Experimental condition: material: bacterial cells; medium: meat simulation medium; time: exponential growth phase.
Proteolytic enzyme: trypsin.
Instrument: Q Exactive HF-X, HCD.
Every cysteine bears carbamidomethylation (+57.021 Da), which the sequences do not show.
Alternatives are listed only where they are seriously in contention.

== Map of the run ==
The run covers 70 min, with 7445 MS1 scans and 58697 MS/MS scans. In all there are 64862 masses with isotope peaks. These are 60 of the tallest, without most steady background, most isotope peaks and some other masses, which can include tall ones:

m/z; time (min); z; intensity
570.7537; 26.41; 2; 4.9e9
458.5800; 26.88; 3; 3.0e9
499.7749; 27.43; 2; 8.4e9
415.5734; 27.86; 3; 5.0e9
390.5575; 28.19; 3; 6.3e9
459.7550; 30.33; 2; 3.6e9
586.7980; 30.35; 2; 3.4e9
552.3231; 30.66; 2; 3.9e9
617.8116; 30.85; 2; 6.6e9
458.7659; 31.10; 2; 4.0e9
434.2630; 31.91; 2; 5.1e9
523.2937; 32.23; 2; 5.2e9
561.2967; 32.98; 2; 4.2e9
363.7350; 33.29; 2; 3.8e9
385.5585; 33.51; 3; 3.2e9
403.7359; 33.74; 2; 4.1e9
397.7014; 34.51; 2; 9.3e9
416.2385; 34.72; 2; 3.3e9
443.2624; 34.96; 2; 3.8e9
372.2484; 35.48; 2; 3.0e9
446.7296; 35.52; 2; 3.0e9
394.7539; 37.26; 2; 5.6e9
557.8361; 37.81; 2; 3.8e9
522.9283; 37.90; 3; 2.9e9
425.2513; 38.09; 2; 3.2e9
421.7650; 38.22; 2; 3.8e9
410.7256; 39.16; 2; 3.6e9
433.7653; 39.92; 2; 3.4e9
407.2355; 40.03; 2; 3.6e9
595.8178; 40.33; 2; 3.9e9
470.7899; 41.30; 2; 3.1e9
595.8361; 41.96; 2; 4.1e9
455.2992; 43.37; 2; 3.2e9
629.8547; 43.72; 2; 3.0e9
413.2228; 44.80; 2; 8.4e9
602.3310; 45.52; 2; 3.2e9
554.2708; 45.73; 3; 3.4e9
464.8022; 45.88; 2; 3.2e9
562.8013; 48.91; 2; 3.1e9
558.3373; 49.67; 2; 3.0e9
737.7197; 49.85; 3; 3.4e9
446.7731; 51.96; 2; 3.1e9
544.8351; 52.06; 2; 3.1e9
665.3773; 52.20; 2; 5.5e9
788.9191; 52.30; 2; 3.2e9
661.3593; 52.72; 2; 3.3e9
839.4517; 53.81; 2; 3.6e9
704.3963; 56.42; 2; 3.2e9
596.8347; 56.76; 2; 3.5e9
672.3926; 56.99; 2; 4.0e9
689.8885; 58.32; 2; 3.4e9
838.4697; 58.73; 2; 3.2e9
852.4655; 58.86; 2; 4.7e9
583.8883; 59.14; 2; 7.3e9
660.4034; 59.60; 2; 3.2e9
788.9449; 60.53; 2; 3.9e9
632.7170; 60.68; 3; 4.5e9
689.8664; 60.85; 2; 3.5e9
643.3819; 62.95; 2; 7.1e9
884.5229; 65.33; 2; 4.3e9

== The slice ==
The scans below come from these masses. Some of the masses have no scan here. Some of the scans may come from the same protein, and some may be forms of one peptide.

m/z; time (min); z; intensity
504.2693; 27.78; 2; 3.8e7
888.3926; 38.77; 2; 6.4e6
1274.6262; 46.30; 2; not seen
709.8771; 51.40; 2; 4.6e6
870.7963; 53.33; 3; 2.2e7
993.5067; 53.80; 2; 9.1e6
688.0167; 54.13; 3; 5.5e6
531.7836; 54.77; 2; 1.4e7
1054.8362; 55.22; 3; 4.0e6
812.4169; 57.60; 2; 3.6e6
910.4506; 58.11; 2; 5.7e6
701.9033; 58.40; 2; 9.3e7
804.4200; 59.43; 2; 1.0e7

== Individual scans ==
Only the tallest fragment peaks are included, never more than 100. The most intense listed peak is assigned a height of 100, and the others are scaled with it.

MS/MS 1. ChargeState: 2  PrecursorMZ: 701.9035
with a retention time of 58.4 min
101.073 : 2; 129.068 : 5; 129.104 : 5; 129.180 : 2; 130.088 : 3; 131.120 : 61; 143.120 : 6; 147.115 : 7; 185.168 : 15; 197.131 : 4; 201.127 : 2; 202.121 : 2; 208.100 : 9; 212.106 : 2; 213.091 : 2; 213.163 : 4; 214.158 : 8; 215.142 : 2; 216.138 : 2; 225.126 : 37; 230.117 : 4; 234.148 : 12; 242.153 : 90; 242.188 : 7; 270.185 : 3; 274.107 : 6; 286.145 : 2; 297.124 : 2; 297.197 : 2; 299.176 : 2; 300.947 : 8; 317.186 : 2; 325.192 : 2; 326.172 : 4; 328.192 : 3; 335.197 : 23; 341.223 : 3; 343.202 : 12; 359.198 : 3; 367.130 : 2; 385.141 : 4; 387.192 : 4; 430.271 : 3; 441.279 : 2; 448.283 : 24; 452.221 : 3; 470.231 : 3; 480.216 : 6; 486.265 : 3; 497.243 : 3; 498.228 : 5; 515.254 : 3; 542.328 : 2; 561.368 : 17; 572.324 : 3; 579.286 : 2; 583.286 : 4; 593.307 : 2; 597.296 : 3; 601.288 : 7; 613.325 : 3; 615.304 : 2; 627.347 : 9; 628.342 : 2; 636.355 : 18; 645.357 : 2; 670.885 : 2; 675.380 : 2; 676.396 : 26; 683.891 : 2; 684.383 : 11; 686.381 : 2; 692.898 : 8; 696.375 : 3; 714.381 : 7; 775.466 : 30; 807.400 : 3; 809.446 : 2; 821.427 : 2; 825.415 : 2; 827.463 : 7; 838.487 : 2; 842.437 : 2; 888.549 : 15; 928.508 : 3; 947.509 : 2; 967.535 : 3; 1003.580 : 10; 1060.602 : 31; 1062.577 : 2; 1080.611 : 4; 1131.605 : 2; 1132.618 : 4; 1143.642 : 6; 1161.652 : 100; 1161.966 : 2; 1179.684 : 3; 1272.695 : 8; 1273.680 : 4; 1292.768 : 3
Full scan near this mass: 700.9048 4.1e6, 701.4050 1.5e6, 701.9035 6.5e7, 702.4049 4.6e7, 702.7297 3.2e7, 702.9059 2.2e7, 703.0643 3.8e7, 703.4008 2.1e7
Top hit: LQTGDIVDILTSK
How sure: 0.99
Annotated peaks: 101.073 -> Imm-Q, 129.104 -> y1-H2O, 130.088 -> y1-NH3, 147.115 -> y1, 197.131 -> internal LT-H2O, 202.121 -> internal QT-CO, 212.106 -> internal QT-H2O, 214.158 -> a2, 215.142 -> internal LT, 216.138 -> y2-H2O, 225.126 -> b2-NH3, 230.117 -> internal QT, 234.148 -> y2, 242.153 -> b2, 274.107 -> internal TGD, 286.145 -> internal GDI, 317.186 -> y3-H2O, 325.192 -> b3-H2O, 326.172 -> b3-NH3, 335.197 -> y3, 343.202 -> b3, 387.192 -> internal TGDI, 430.271 -> y4-H2O, 441.279 -> internal IVDI, 448.283 -> y4, 497.243 -> b5-H2O, 498.228 -> b5-NH3, 515.254 -> b5, 561.368 -> y5, 572.324 -> y11-H2O^2, 628.342 -> b6, 636.355 -> y12-H2O^2, 645.357 -> y12^2, 676.396 -> y6, 692.898 -> precursor-H2O^2, 775.466 -> y7, 825.415 -> b8-NH3, 842.437 -> b8, 888.549 -> y8, 1003.580 -> y9, 1060.602 -> y10, 1143.642 -> y11-H2O, 1161.652 -> y11, 1272.695 -> y12-NH3
Looks chimeric with: LVDNGDTVLVIEHNLDVIK, 3+, precursor 702.73. Ions: 213.163 -> b2, 328.192 -> b3, 838.487 -> y7, 967.535 -> y8, 1179.684 -> y10, 1292.768 -> y11

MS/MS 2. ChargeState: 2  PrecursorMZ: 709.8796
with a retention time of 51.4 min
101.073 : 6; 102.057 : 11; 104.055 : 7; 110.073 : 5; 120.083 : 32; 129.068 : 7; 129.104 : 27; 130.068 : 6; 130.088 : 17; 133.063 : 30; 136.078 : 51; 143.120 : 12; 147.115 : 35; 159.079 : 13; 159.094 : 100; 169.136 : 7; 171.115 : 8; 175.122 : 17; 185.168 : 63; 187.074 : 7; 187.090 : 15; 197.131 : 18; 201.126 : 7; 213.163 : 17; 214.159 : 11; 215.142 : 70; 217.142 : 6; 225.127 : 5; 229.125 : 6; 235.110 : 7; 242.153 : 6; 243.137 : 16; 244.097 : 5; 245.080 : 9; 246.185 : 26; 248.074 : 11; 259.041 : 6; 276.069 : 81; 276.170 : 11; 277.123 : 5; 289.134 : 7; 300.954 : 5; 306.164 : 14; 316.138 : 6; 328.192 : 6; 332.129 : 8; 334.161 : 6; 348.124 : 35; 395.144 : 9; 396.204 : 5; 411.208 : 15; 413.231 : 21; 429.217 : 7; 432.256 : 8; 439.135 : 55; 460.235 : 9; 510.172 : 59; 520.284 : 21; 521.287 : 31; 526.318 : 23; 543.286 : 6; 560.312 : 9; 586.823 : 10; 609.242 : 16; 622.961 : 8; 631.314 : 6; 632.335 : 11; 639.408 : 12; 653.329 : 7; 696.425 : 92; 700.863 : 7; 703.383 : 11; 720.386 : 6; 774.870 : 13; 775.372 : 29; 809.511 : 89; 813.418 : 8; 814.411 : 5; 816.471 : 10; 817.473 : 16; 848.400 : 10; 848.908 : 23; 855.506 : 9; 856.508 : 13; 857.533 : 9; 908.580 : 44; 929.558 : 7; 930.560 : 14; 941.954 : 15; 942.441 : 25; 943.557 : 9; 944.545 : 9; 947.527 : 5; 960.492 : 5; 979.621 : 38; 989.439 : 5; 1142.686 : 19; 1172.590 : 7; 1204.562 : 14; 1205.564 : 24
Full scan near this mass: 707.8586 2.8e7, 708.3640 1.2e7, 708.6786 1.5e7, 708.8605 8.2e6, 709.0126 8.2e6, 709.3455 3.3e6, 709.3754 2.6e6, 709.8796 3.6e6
Top hit: DCYAVLGIIHTR isolated at M+1
How sure: 0.99
Annotated peaks: 110.073 -> Imm-H, 136.078 -> Imm-Y, 175.122 -> y1, 248.074 -> a2, 276.069 -> b2, 276.170 -> y2, 395.144 -> internal CYA, 396.204 -> y3-NH3, 413.231 -> y3, 439.135 -> b3, 510.172 -> b4, 526.318 -> y4, 609.242 -> b5, 639.408 -> y5, 696.425 -> y6, 700.863 -> precursor-NH3^2, 809.511 -> y7, 908.580 -> y8, 979.621 -> y9, 1142.686 -> y10

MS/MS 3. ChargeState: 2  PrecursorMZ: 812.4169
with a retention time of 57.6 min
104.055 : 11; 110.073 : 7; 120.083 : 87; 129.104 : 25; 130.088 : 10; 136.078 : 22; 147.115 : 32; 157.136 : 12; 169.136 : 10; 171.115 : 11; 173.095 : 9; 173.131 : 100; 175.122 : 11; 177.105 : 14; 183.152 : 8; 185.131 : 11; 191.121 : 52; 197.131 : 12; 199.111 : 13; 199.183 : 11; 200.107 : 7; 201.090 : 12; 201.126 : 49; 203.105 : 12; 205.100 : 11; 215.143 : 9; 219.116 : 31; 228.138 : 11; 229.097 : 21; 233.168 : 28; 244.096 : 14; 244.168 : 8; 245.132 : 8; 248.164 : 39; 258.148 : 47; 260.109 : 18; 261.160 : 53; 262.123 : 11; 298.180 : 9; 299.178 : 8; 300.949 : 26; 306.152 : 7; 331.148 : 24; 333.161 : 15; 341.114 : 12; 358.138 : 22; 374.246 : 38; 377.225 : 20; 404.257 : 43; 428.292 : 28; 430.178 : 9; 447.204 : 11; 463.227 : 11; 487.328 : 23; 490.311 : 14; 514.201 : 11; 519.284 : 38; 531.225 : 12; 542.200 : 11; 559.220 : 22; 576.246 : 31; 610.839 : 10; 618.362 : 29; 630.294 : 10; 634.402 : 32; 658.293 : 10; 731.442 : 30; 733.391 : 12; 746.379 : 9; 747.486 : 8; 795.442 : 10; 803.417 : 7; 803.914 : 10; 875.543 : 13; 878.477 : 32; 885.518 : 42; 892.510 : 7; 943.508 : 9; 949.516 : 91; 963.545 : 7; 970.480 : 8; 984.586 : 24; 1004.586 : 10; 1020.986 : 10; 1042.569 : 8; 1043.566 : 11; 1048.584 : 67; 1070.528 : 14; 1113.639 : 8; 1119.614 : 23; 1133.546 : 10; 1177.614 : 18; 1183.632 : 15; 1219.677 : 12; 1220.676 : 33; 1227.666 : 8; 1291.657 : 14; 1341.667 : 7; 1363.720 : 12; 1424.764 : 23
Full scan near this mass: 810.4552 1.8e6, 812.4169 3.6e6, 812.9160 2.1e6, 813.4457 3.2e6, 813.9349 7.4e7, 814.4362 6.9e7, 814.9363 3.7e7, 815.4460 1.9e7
Top hit: AFNNEVAM[Oxidation]LVDGVTK
How sure: 0.99
Annotated peaks: 104.055 -> Imm-M, 120.083 -> Imm-F, 129.104 -> y1-H2O, 130.088 -> y1-NH3, 147.115 -> y1, 191.121 -> a2, 219.116 -> b2, 248.164 -> y2, 258.148 -> internal GVT, 333.161 -> b3, 358.138 -> internal NNE, 404.257 -> y4, 430.178 -> b4-NH3, 447.204 -> b4, 519.284 -> y5, 559.220 -> b5-NH3, 576.246 -> b5, 618.362 -> y6, 658.293 -> b6-NH3, 731.442 -> y7, 803.417 -> precursor-H2O^2, 803.914 -> precursor-NH3^2, 878.477 -> y8, 885.518 -> y9-CH4SO, 949.516 -> y9, 984.586 -> y10-CH4SO, 1048.584 -> y10, 1177.614 -> y11, 1227.666 -> y12-CH4SO, 1291.657 -> y12

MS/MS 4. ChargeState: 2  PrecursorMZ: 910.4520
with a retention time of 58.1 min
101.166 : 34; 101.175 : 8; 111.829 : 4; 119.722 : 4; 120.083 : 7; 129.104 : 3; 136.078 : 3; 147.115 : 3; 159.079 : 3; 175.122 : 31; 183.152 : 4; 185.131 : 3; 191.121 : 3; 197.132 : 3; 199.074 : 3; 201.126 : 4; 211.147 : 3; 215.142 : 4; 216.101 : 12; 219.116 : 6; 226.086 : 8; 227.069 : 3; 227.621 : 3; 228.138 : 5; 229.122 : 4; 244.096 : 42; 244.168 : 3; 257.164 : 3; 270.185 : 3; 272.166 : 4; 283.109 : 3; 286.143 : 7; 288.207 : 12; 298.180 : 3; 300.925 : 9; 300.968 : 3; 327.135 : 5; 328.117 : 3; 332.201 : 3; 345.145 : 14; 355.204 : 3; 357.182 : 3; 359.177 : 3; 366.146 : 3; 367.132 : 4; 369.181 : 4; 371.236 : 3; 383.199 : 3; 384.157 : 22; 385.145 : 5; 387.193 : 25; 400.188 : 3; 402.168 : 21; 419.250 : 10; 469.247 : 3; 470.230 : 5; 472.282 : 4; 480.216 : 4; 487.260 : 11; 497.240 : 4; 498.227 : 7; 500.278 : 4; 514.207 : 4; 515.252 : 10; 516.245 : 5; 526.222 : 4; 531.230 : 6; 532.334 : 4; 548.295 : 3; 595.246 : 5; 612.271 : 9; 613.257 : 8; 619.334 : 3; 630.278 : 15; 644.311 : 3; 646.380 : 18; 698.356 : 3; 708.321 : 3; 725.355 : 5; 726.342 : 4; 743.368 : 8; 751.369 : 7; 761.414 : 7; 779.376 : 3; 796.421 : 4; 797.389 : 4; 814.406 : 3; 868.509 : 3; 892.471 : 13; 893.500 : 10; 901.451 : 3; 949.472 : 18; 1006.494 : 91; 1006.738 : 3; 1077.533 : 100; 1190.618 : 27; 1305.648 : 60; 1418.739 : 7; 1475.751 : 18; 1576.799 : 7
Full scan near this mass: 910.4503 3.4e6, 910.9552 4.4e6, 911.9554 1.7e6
Top hit: NETGIDIAGGMDNLMLR
How sure: 0.99
Annotated peaks: 159.079 -> internal TG, 175.122 -> y1, 185.131 -> internal IA, 201.126 -> internal ID-CO, 216.101 -> a2, 226.086 -> b2-H2O, 227.069 -> b2-NH3, 228.138 -> internal NL, 229.122 -> internal ID, 244.096 -> b2, 272.166 -> internal TGI, 286.143 -> internal GID, 288.207 -> y2, 327.135 -> b3-H2O, 328.117 -> b3-NH3, 345.145 -> b3, 357.182 -> internal DIAG, 359.177 -> internal NLM, 384.157 -> b4-H2O, 385.145 -> b4-NH3, 387.193 -> internal TGID, 402.168 -> b4, 419.250 -> y3, 487.260 -> a5, 497.240 -> b5-H2O, 498.227 -> b5-NH3, 515.252 -> b5, 532.334 -> y4, 612.271 -> b6-H2O, 613.257 -> b6-NH3, 630.278 -> b6, 646.380 -> y5, 725.355 -> b7-H2O, 726.342 -> b7-NH3, 743.368 -> b7, 761.414 -> y6, 814.406 -> b8, 901.451 -> precursor-H2O^2, 949.472 -> y8, 1006.494 -> y9, 1077.533 -> y10, 1190.618 -> y11, 1305.648 -> y12, 1418.739 -> y13, 1475.751 -> y14, 1576.799 -> y15

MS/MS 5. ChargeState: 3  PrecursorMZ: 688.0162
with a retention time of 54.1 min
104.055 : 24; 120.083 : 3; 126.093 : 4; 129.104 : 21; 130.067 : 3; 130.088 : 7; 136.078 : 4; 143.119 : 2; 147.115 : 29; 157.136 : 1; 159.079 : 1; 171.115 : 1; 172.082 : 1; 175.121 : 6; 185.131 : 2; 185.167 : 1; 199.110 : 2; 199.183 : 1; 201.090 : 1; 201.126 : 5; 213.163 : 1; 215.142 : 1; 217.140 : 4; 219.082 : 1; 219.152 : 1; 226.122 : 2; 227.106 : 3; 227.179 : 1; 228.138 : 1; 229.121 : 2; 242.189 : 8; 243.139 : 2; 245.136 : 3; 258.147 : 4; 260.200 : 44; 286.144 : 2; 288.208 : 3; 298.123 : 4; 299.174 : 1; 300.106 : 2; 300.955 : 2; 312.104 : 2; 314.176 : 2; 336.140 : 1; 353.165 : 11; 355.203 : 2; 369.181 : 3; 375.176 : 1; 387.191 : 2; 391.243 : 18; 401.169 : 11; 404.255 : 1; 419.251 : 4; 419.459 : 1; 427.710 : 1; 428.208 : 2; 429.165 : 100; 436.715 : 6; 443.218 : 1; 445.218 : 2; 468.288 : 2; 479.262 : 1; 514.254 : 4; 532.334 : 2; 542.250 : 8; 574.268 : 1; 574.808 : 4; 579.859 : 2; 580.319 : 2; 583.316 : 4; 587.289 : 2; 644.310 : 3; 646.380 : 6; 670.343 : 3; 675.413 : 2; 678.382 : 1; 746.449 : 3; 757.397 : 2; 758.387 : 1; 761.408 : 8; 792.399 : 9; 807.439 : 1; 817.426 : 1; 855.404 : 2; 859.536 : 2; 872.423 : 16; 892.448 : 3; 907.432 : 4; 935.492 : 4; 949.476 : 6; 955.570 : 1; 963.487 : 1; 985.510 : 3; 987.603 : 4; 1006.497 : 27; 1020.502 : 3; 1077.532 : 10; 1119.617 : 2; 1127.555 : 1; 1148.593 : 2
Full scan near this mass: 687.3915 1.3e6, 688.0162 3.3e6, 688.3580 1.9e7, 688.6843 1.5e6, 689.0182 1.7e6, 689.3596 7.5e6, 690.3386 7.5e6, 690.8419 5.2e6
Against scan 4, the neutral mass is about 242.14 Da heavier. Shared peaks include scan 4's y2, y3, y4, y5, y6, y8, y9 and y10. Moved by the same mass: that scan's b3 to 587.289 (b5 here), b4 to 644.310 (b6 here), b5 to 757.397 (b7 here), b6 to 872.423 (b8 here), b7 to 985.510 (b9 here).
Top hit: NKNETGIDIAGGMDNLMLR
How sure: 0.99
Annotated peaks: 104.055 -> Imm-M, 175.121 -> y1, 226.122 -> b2-NH3, 286.144 -> internal GID, 288.208 -> y2, 299.174 -> internal IAGG, 387.191 -> internal TGID, 419.251 -> y3, 427.710 -> b8-H2O^2, 436.715 -> b8^2, 532.334 -> y4, 587.289 -> b5, 644.310 -> b6, 646.380 -> y5, 757.397 -> b7, 761.408 -> y6, 855.404 -> b8-NH3, 872.423 -> b8, 892.448 -> y7, 949.476 -> y8, 985.510 -> b9, 1006.497 -> y9, 1077.532 -> y10

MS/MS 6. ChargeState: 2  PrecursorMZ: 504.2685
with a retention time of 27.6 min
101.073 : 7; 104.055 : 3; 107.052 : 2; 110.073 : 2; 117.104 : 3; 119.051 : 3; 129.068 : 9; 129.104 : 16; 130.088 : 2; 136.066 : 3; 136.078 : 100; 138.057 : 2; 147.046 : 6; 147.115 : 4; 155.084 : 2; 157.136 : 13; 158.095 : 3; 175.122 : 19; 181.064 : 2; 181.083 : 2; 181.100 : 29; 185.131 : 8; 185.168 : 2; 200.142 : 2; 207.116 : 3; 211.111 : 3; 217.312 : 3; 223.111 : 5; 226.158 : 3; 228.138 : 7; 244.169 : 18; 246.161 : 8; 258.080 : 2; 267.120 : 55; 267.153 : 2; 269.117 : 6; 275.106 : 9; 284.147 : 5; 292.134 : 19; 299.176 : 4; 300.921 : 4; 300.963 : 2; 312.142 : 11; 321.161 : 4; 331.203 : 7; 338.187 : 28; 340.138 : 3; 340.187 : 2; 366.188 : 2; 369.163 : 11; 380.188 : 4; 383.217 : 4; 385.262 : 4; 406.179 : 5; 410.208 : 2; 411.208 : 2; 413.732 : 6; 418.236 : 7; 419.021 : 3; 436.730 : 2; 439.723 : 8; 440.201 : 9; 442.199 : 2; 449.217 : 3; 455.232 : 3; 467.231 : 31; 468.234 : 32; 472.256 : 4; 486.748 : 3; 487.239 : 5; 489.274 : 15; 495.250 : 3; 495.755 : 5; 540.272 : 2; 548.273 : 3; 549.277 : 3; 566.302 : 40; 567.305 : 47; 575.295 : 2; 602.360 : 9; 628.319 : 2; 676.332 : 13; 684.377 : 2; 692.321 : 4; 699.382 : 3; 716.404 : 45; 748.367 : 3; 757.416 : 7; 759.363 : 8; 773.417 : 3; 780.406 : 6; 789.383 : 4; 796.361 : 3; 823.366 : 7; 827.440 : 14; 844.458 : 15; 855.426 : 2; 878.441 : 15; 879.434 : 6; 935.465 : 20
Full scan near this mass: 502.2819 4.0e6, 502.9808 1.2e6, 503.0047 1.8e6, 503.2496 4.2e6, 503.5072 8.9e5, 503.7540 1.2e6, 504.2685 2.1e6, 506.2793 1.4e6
Top hit: YQNLASSPK
How sure: 0.99
Annotated peaks: 101.073 -> Imm-Q, 129.104 -> y1-H2O, 130.088 -> y1-NH3, 136.078 -> Imm-Y, 147.115 -> y1, 226.158 -> y2-H2O, 244.169 -> y2, 275.106 -> b2-NH3, 292.134 -> b2, 299.176 -> internal NLA, 331.203 -> y3, 406.179 -> b3, 413.732 -> y8-H2O^2, 418.236 -> y4, 489.274 -> y5, 495.755 -> precursor-NH3^2, 602.360 -> y6, 699.382 -> y7-NH3, 716.404 -> y7, 827.440 -> y8-NH3, 844.458 -> y8

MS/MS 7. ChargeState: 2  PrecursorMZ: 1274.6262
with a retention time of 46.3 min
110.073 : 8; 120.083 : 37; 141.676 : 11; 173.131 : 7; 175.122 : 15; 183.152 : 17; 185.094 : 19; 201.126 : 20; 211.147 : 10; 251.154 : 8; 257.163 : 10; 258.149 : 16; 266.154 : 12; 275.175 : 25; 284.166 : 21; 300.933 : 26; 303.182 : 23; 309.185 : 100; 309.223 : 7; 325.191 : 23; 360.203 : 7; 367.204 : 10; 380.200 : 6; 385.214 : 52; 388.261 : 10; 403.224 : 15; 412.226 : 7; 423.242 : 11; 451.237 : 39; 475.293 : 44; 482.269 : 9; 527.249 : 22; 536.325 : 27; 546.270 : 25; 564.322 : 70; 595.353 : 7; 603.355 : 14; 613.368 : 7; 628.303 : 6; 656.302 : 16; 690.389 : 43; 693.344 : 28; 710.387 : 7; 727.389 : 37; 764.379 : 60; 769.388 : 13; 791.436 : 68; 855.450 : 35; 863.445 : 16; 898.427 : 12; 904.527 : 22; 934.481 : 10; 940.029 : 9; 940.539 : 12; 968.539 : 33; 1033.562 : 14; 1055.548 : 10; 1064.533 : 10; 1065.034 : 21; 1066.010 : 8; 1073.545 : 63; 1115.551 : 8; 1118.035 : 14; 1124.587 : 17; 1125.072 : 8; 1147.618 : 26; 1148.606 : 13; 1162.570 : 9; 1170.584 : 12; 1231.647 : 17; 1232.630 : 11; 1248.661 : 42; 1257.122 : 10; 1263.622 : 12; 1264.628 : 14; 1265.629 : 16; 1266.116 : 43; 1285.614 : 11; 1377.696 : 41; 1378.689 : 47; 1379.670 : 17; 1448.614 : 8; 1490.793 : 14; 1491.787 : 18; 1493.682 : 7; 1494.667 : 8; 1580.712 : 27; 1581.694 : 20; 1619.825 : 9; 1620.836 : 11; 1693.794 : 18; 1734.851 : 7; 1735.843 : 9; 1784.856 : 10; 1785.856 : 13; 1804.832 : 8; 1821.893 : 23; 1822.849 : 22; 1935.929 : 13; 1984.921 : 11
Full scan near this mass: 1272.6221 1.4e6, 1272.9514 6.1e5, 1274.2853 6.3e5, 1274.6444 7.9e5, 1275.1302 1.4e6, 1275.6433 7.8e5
Top hit: LAEHLYQLSDDTNNAVAFNEQR
How sure: 0.99
Annotated peaks: 110.073 -> Imm-H, 120.083 -> Imm-F, 175.122 -> y1, 303.182 -> y2, 380.200 -> internal EHL, 423.242 -> a4, 451.237 -> b4, 536.325 -> a5, 546.270 -> y4, 564.322 -> b5, 693.344 -> y5, 727.389 -> b6, 764.379 -> y6, 855.450 -> b7, 863.445 -> y7, 934.481 -> y8, 940.539 -> a8, 968.539 -> b8, 1055.548 -> b9, 1118.035 -> y19^2, 1162.570 -> y10, 1170.584 -> b10, 1263.622 -> y11, 1264.628 -> y11 M+1, 1265.629 -> precursor-H2O^2, 1266.116 -> precursor-NH3^2, 1285.614 -> b11, 1493.682 -> y13, 1580.712 -> y14, 1693.794 -> y15, 1784.856 -> b16, 1785.856 -> b16 M+1, 1804.832 -> y16-NH3, 1821.893 -> y16, 1984.921 -> y17

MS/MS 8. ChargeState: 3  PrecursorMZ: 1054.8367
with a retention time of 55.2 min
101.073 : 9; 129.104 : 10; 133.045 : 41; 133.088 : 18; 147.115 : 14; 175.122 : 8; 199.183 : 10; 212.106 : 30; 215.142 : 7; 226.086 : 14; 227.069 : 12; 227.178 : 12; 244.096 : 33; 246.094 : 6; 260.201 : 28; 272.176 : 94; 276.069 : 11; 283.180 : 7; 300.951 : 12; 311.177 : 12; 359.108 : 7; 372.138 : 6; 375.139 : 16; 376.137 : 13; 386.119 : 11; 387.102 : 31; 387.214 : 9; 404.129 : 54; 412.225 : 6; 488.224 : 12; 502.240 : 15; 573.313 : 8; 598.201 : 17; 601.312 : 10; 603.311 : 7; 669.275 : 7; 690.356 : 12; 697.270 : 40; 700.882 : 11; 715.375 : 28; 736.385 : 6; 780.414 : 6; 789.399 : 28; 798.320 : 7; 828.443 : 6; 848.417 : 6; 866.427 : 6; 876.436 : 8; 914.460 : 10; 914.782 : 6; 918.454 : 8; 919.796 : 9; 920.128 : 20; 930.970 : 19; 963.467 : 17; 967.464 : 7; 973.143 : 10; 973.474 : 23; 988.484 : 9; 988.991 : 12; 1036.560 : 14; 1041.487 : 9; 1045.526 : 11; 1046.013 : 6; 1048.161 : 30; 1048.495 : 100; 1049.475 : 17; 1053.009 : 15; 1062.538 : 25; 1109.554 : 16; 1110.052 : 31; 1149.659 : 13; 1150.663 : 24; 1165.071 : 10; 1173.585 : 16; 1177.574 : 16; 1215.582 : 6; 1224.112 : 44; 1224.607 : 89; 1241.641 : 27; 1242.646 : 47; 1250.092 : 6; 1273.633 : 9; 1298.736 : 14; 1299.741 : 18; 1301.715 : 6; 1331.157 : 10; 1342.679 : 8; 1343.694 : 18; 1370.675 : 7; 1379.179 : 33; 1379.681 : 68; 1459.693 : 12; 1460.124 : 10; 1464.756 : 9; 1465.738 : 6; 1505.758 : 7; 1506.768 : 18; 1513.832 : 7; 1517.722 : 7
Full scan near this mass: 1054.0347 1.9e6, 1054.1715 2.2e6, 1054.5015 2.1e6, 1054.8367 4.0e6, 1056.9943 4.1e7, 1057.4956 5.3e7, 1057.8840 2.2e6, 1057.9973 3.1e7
Top hit: QDCPN[Deamidated]VTQLEDGEDRLIDVSWSNNDLK isolated at M+1
How sure: 0.75
Runners-up: QDCPNVTQLEDGEDRLIDVSWSNNDLK isolated at M+2, probability 0.15
A deamidated peptide is hard to tell from a heavier isotope of the unmodified one.
Annotated peaks, assuming the first: 101.073 -> a1, 129.104 -> y1-H2O, 133.045 -> Imm-C(cam), 147.115 -> y1, 226.086 -> b2-H2O, 227.069 -> b2-NH3, 244.096 -> b2, 260.201 -> y2, 376.137 -> a3, 386.119 -> b3-H2O, 387.102 -> b3-NH3, 404.129 -> b3, 488.224 -> internal DVSW, 598.201 -> b5-H2O, 603.311 -> y5, 690.356 -> y6, 697.270 -> b6-H2O, 798.320 -> b7-H2O, 876.436 -> y7, 920.128 -> y24^3, 930.970 -> y16^2, 963.467 -> y8, 973.474 -> y25^3, 988.484 -> y17^2, 988.991 -> y17^2 M+1, 1048.495 -> precursor-H2O^3, 1053.009 -> y18^2, 1062.538 -> y9, 1109.554 -> y19^2, 1110.052 -> y19^2 M+1, 1165.071 -> y20-NH3^2, 1173.585 -> y20^2, 1177.574 -> y10, 1215.582 -> y21-NH3^2, 1224.112 -> y21^2, 1224.607 -> y21^2 M+1, 1273.633 -> y22^2, 1331.157 -> y23^2, 1370.675 -> y24-H2O^2, 1379.681 -> y24^2, 1459.693 -> y25^2

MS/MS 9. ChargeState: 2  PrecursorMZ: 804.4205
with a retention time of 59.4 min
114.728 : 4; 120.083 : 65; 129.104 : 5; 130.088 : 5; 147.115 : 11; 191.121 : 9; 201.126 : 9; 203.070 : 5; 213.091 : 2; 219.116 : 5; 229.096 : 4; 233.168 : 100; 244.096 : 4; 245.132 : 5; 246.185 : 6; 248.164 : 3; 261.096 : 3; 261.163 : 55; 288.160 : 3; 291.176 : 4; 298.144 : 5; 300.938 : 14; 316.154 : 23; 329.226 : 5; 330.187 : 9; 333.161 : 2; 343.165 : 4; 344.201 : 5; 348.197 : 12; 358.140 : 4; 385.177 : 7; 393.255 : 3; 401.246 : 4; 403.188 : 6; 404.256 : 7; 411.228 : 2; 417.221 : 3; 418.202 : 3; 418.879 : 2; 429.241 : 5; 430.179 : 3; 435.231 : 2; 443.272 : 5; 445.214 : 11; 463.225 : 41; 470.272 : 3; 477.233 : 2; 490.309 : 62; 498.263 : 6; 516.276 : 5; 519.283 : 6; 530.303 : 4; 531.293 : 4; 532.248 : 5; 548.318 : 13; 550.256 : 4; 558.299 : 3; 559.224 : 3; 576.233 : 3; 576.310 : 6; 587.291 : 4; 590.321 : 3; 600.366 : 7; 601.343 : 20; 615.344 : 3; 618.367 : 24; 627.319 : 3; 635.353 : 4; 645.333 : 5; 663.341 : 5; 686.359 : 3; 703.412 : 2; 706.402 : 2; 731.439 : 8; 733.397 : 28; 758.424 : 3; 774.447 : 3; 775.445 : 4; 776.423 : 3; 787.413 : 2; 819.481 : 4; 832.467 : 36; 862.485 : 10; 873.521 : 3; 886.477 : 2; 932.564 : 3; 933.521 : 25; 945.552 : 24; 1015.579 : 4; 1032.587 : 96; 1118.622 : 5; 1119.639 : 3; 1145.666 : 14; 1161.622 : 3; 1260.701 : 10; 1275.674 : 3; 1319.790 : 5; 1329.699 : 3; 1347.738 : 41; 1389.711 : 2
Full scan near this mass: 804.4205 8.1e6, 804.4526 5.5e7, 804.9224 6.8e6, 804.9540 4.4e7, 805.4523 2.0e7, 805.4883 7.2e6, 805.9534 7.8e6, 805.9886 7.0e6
Relative to scan 3, this peptide measures about 15.99 Da lighter. Recurring here: that scan's b2, b3, y1, y2, y4, y5 and y7. Moved by the same mass: scan 3's y8 to 862.485, y9 to 933.521, y10 to 1032.587, y11 to 1161.622, y12 to 1275.674.
Top hit: AFNNEVAMLVDGVTK
How sure: 0.99
Annotated peaks: 120.083 -> Imm-F, 129.104 -> y1-H2O, 130.088 -> y1-NH3, 147.115 -> y1, 191.121 -> a2, 219.116 -> b2, 248.164 -> y2, 329.226 -> y3-H2O, 333.161 -> b3, 343.165 -> internal NEV, 358.140 -> internal NNE, 404.256 -> y4, 430.179 -> b4-NH3, 519.283 -> y5, 559.224 -> b5-NH3, 686.359 -> y13-H2O^2, 731.439 -> y7, 862.485 -> y8, 933.521 -> y9, 1032.587 -> y10, 1161.622 -> y11, 1275.674 -> y12, 1389.711 -> y13
Looks chimeric with: FLSDISLVDQPFVK, 2+, precursor 804.45. Ions: 246.185 -> y2, 261.163 -> b2, 348.197 -> b3, 393.255 -> y3, 463.225 -> b4, 490.309 -> y4, 576.310 -> b5, 618.367 -> y5, 663.341 -> b6, 733.397 -> y6, 832.467 -> y7, 945.552 -> y8, 1145.666 -> y10, 1260.701 -> y11, 1347.738 -> y12

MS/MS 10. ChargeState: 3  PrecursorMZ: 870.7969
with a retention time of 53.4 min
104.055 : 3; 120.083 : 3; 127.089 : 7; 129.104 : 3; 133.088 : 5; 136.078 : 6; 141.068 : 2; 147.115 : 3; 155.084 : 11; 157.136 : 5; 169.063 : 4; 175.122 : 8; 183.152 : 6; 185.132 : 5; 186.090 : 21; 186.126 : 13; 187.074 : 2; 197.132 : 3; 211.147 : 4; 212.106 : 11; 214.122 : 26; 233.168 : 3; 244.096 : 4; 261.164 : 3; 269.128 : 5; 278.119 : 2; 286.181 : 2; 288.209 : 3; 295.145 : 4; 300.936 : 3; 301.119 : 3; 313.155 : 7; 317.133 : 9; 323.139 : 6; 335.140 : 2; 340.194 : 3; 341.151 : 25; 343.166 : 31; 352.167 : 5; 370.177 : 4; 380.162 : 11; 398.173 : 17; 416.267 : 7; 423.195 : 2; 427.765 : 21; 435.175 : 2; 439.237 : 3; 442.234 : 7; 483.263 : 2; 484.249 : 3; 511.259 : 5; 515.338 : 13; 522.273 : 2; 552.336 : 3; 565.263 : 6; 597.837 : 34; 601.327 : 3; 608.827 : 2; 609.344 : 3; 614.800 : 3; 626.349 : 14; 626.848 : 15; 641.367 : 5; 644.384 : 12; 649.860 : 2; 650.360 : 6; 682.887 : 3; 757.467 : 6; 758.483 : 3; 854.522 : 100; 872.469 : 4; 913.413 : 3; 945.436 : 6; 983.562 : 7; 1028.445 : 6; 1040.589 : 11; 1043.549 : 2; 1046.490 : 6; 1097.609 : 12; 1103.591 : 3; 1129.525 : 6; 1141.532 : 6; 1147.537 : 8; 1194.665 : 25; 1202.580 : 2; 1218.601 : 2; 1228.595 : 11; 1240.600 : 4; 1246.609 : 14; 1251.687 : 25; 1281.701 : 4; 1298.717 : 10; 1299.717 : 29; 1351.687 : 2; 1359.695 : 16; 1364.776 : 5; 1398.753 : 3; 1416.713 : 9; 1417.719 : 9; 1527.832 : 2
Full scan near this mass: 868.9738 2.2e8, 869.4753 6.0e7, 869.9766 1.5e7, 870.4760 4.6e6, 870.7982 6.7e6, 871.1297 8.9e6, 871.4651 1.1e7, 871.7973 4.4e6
Top hit: ANMYQSLHTTVIGPGGEPLEVQIR
How sure: 0.99
Annotated peaks: 104.055 -> Imm-M, 127.089 -> internal GP-CO, 136.078 -> Imm-Y, 155.084 -> internal GP, 169.063 -> b2-NH3, 175.122 -> y1, 183.152 -> internal PL-CO, 186.090 -> b2, 187.074 -> internal GE, 211.147 -> internal PL, 212.106 -> internal GPG, 244.096 -> internal GGE, 269.128 -> internal GPGG, 288.209 -> y2, 317.133 -> b3, 340.194 -> internal EPL, 341.151 -> internal PGGE, 416.267 -> y3, 427.765 -> y7^2, 439.237 -> internal SLHT, 515.338 -> y4, 565.263 -> b10-H2O^2, 597.837 -> y11^2, 614.800 -> b11-H2O^2, 626.349 -> y12^2, 626.848 -> y12^2 M+1, 644.384 -> y5, 682.887 -> y13^2, 757.467 -> y6, 854.522 -> y7, 945.436 -> b8, 983.562 -> y8, 1040.589 -> y9, 1046.490 -> b9, 1097.609 -> y10, 1129.525 -> b10-H2O, 1147.537 -> b10, 1194.665 -> y11, 1228.595 -> b11-H2O, 1246.609 -> b11, 1251.687 -> y12, 1359.695 -> b12, 1364.776 -> y13, 1416.713 -> b13, 1417.719 -> b13 M+1
Looks chimeric with: AITSEVLDFDEVM[Oxidation]EK, 2+, precursor 871.42. Ions: 147.115 -> y1, 185.132 -> b2, 286.181 -> b3, 423.195 -> y3, 601.327 -> b6, 913.413 -> y7, 1028.445 -> y8, 1141.532 -> y9, 1240.600 -> y10

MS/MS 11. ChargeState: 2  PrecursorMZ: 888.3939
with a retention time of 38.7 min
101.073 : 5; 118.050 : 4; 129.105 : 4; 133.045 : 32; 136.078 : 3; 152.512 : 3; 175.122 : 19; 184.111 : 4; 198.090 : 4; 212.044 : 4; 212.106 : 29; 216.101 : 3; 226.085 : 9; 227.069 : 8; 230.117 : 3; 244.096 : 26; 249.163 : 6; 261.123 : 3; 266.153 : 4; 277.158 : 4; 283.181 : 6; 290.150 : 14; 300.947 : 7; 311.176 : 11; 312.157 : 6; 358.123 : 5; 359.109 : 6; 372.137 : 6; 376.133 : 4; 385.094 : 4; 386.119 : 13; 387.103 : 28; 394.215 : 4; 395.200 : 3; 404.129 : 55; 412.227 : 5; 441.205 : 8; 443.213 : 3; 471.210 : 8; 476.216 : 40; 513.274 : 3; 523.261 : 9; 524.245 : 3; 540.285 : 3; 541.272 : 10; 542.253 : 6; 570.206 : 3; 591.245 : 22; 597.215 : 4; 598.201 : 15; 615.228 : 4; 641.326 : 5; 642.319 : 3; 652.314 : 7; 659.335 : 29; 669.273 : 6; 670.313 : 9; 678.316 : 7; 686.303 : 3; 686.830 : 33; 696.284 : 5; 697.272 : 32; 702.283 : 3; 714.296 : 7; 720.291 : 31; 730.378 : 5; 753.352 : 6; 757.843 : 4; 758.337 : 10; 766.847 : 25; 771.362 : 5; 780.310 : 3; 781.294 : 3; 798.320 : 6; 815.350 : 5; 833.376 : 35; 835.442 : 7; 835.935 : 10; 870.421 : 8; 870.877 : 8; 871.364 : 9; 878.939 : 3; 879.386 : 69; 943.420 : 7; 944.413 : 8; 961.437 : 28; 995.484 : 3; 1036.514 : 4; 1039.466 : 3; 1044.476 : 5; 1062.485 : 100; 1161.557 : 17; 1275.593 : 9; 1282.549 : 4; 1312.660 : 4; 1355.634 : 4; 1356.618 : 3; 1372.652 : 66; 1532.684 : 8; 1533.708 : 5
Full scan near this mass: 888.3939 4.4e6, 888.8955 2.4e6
Top hit: QDCPNVTQLEDGEDR
How sure: 0.99
Annotated peaks: 101.073 -> a1, 133.045 -> Imm-C(cam), 175.122 -> y1, 184.111 -> internal PN-CO, 212.106 -> internal PN, 216.101 -> a2, 226.085 -> b2-H2O, 227.069 -> b2-NH3, 230.117 -> internal TQ, 244.096 -> b2, 290.150 -> y2, 311.176 -> internal PNV, 372.137 -> internal CPN, 376.133 -> a3, 386.119 -> b3-H2O, 387.103 -> b3-NH3, 404.129 -> b3, 412.227 -> internal PNVT, 471.210 -> internal CPNV, 476.216 -> y4, 540.285 -> internal PNVTQ, 591.245 -> y5, 597.215 -> b5-H2O, 598.201 -> b5-NH3, 615.228 -> b5, 678.316 -> y12-NH3^2, 686.303 -> a6, 686.830 -> y12^2, 696.284 -> b6-H2O, 697.272 -> b6-NH3, 702.283 -> y6-H2O, 714.296 -> b6, 720.291 -> y6, 757.843 -> y13-H2O^2, 758.337 -> y13-NH3^2, 766.847 -> y13^2, 798.320 -> b7-NH3, 815.350 -> b7, 833.376 -> y7, 879.386 -> precursor-H2O^2, 943.420 -> y8-H2O, 944.413 -> y8-NH3, 961.437 -> y8, 1039.466 -> b9-NH3, 1044.476 -> y9-H2O, 1062.485 -> y9, 1161.557 -> y10, 1275.593 -> y11, 1282.549 -> b11-H2O, 1355.634 -> y12-NH3, 1372.652 -> y12, 1532.684 -> y13

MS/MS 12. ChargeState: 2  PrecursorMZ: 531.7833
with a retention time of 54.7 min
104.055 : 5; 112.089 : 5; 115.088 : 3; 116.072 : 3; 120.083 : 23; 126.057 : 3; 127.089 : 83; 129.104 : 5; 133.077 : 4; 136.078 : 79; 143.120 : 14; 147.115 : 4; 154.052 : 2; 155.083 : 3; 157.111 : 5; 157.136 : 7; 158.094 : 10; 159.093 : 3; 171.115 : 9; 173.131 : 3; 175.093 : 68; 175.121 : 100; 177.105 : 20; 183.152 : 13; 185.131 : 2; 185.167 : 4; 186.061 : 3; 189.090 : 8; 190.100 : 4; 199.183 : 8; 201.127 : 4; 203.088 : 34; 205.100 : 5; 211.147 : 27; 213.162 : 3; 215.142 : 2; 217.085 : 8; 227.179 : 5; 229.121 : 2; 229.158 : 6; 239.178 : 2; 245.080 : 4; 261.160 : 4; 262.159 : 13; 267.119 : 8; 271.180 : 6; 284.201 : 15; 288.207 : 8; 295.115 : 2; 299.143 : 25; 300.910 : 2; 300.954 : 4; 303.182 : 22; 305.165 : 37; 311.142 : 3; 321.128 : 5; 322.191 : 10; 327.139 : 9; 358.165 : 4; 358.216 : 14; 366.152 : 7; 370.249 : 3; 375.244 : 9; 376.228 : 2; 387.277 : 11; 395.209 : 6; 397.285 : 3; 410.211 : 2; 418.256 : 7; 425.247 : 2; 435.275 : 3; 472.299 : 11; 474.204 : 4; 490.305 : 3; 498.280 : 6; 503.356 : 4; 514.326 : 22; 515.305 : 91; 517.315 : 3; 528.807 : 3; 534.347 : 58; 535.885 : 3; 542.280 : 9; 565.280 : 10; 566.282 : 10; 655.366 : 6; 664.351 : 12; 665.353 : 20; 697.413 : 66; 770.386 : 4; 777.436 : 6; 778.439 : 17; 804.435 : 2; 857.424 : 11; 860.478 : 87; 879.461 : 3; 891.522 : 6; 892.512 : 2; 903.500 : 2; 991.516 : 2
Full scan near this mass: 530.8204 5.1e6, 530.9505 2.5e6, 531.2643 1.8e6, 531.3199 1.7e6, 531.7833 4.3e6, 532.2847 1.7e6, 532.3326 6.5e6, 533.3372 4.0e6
Top hit: AMYYFVLR
How sure: 0.99
Annotated peaks: 104.055 -> Imm-M, 112.089 -> Imm-R-NH3, 120.083 -> Imm-F, 136.078 -> Imm-Y, 157.111 -> y1-H2O, 158.094 -> y1-NH3, 175.093 -> a2, 175.121 -> y1, 185.167 -> internal VL-CO, 203.088 -> b2, 213.162 -> internal VL, 267.119 -> internal MY-CO, 271.180 -> y2-NH3, 288.207 -> y2, 295.115 -> internal MY, 299.143 -> internal YY-CO, 311.142 -> internal YF, 327.139 -> internal YY, 366.152 -> b3, 370.249 -> y3-NH3, 387.277 -> y3, 410.211 -> internal YFV, 517.315 -> y4-NH3, 534.347 -> y4, 697.413 -> y5, 860.478 -> y6, 991.516 -> y7
Looks chimeric with: GIILVFDQR, 2+, precursor 530.82. Ions: 171.115 -> b2, 284.201 -> b3, 303.182 -> y2, 397.285 -> b4, 565.280 -> y4, 664.351 -> y5, 777.436 -> y6

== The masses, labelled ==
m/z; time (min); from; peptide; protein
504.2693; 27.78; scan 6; YQNLASSPK; DUF2508 domain-containing protein (A0A1D2KGL4)
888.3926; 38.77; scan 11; QDCPNVTQLEDGEDR; rsh
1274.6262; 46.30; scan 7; LAEHLYQLSDDTNNAVAFNEQR; DUF2508 domain-containing protein (A0A1D2KGL4)
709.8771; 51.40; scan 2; DCYAVLGIIHTR isolated at M+1; rsh
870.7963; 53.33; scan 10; ANMYQSLHTTVIGPGGEPLEVQIR; rsh
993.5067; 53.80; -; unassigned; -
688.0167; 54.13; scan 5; NKNETGIDIAGGMDNLMLR; rsh
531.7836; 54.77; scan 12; AMYYFVLR; DUF2508 domain-containing protein (A0A1D2KGL4)
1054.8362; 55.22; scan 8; QDCPN[Deamidated]VTQLEDGEDRLIDVSWSNNDLK isolated at M+1 (uncertain); rsh
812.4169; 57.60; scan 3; AFNNEVAM[Oxidation]LVDGVTK; rsh
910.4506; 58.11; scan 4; NETGIDIAGGMDNLMLR; rsh
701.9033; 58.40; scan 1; LQTGDIVDILTSK; rsh
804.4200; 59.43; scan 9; AFNNEVAMLVDGVTK; rsh

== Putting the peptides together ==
- Scans 1, 2, 3, 4, 5, 8, 9, 10 and 11: 8 peptides of GTP pyrophosphokinase (rsh, A0A1D2KV69). These scans cover residues 93-107, 277-288, 305-328, 443-455, 588-606 and 634-660 of its 742 residues.
- Scans 6, 7 and 12: 3 peptides of DUF2508 domain-containing protein (BTBSAS_60040, A0A1D2KGL4). These scans cover residues 30-51, 54-61 and 65-73 of its 80 residues.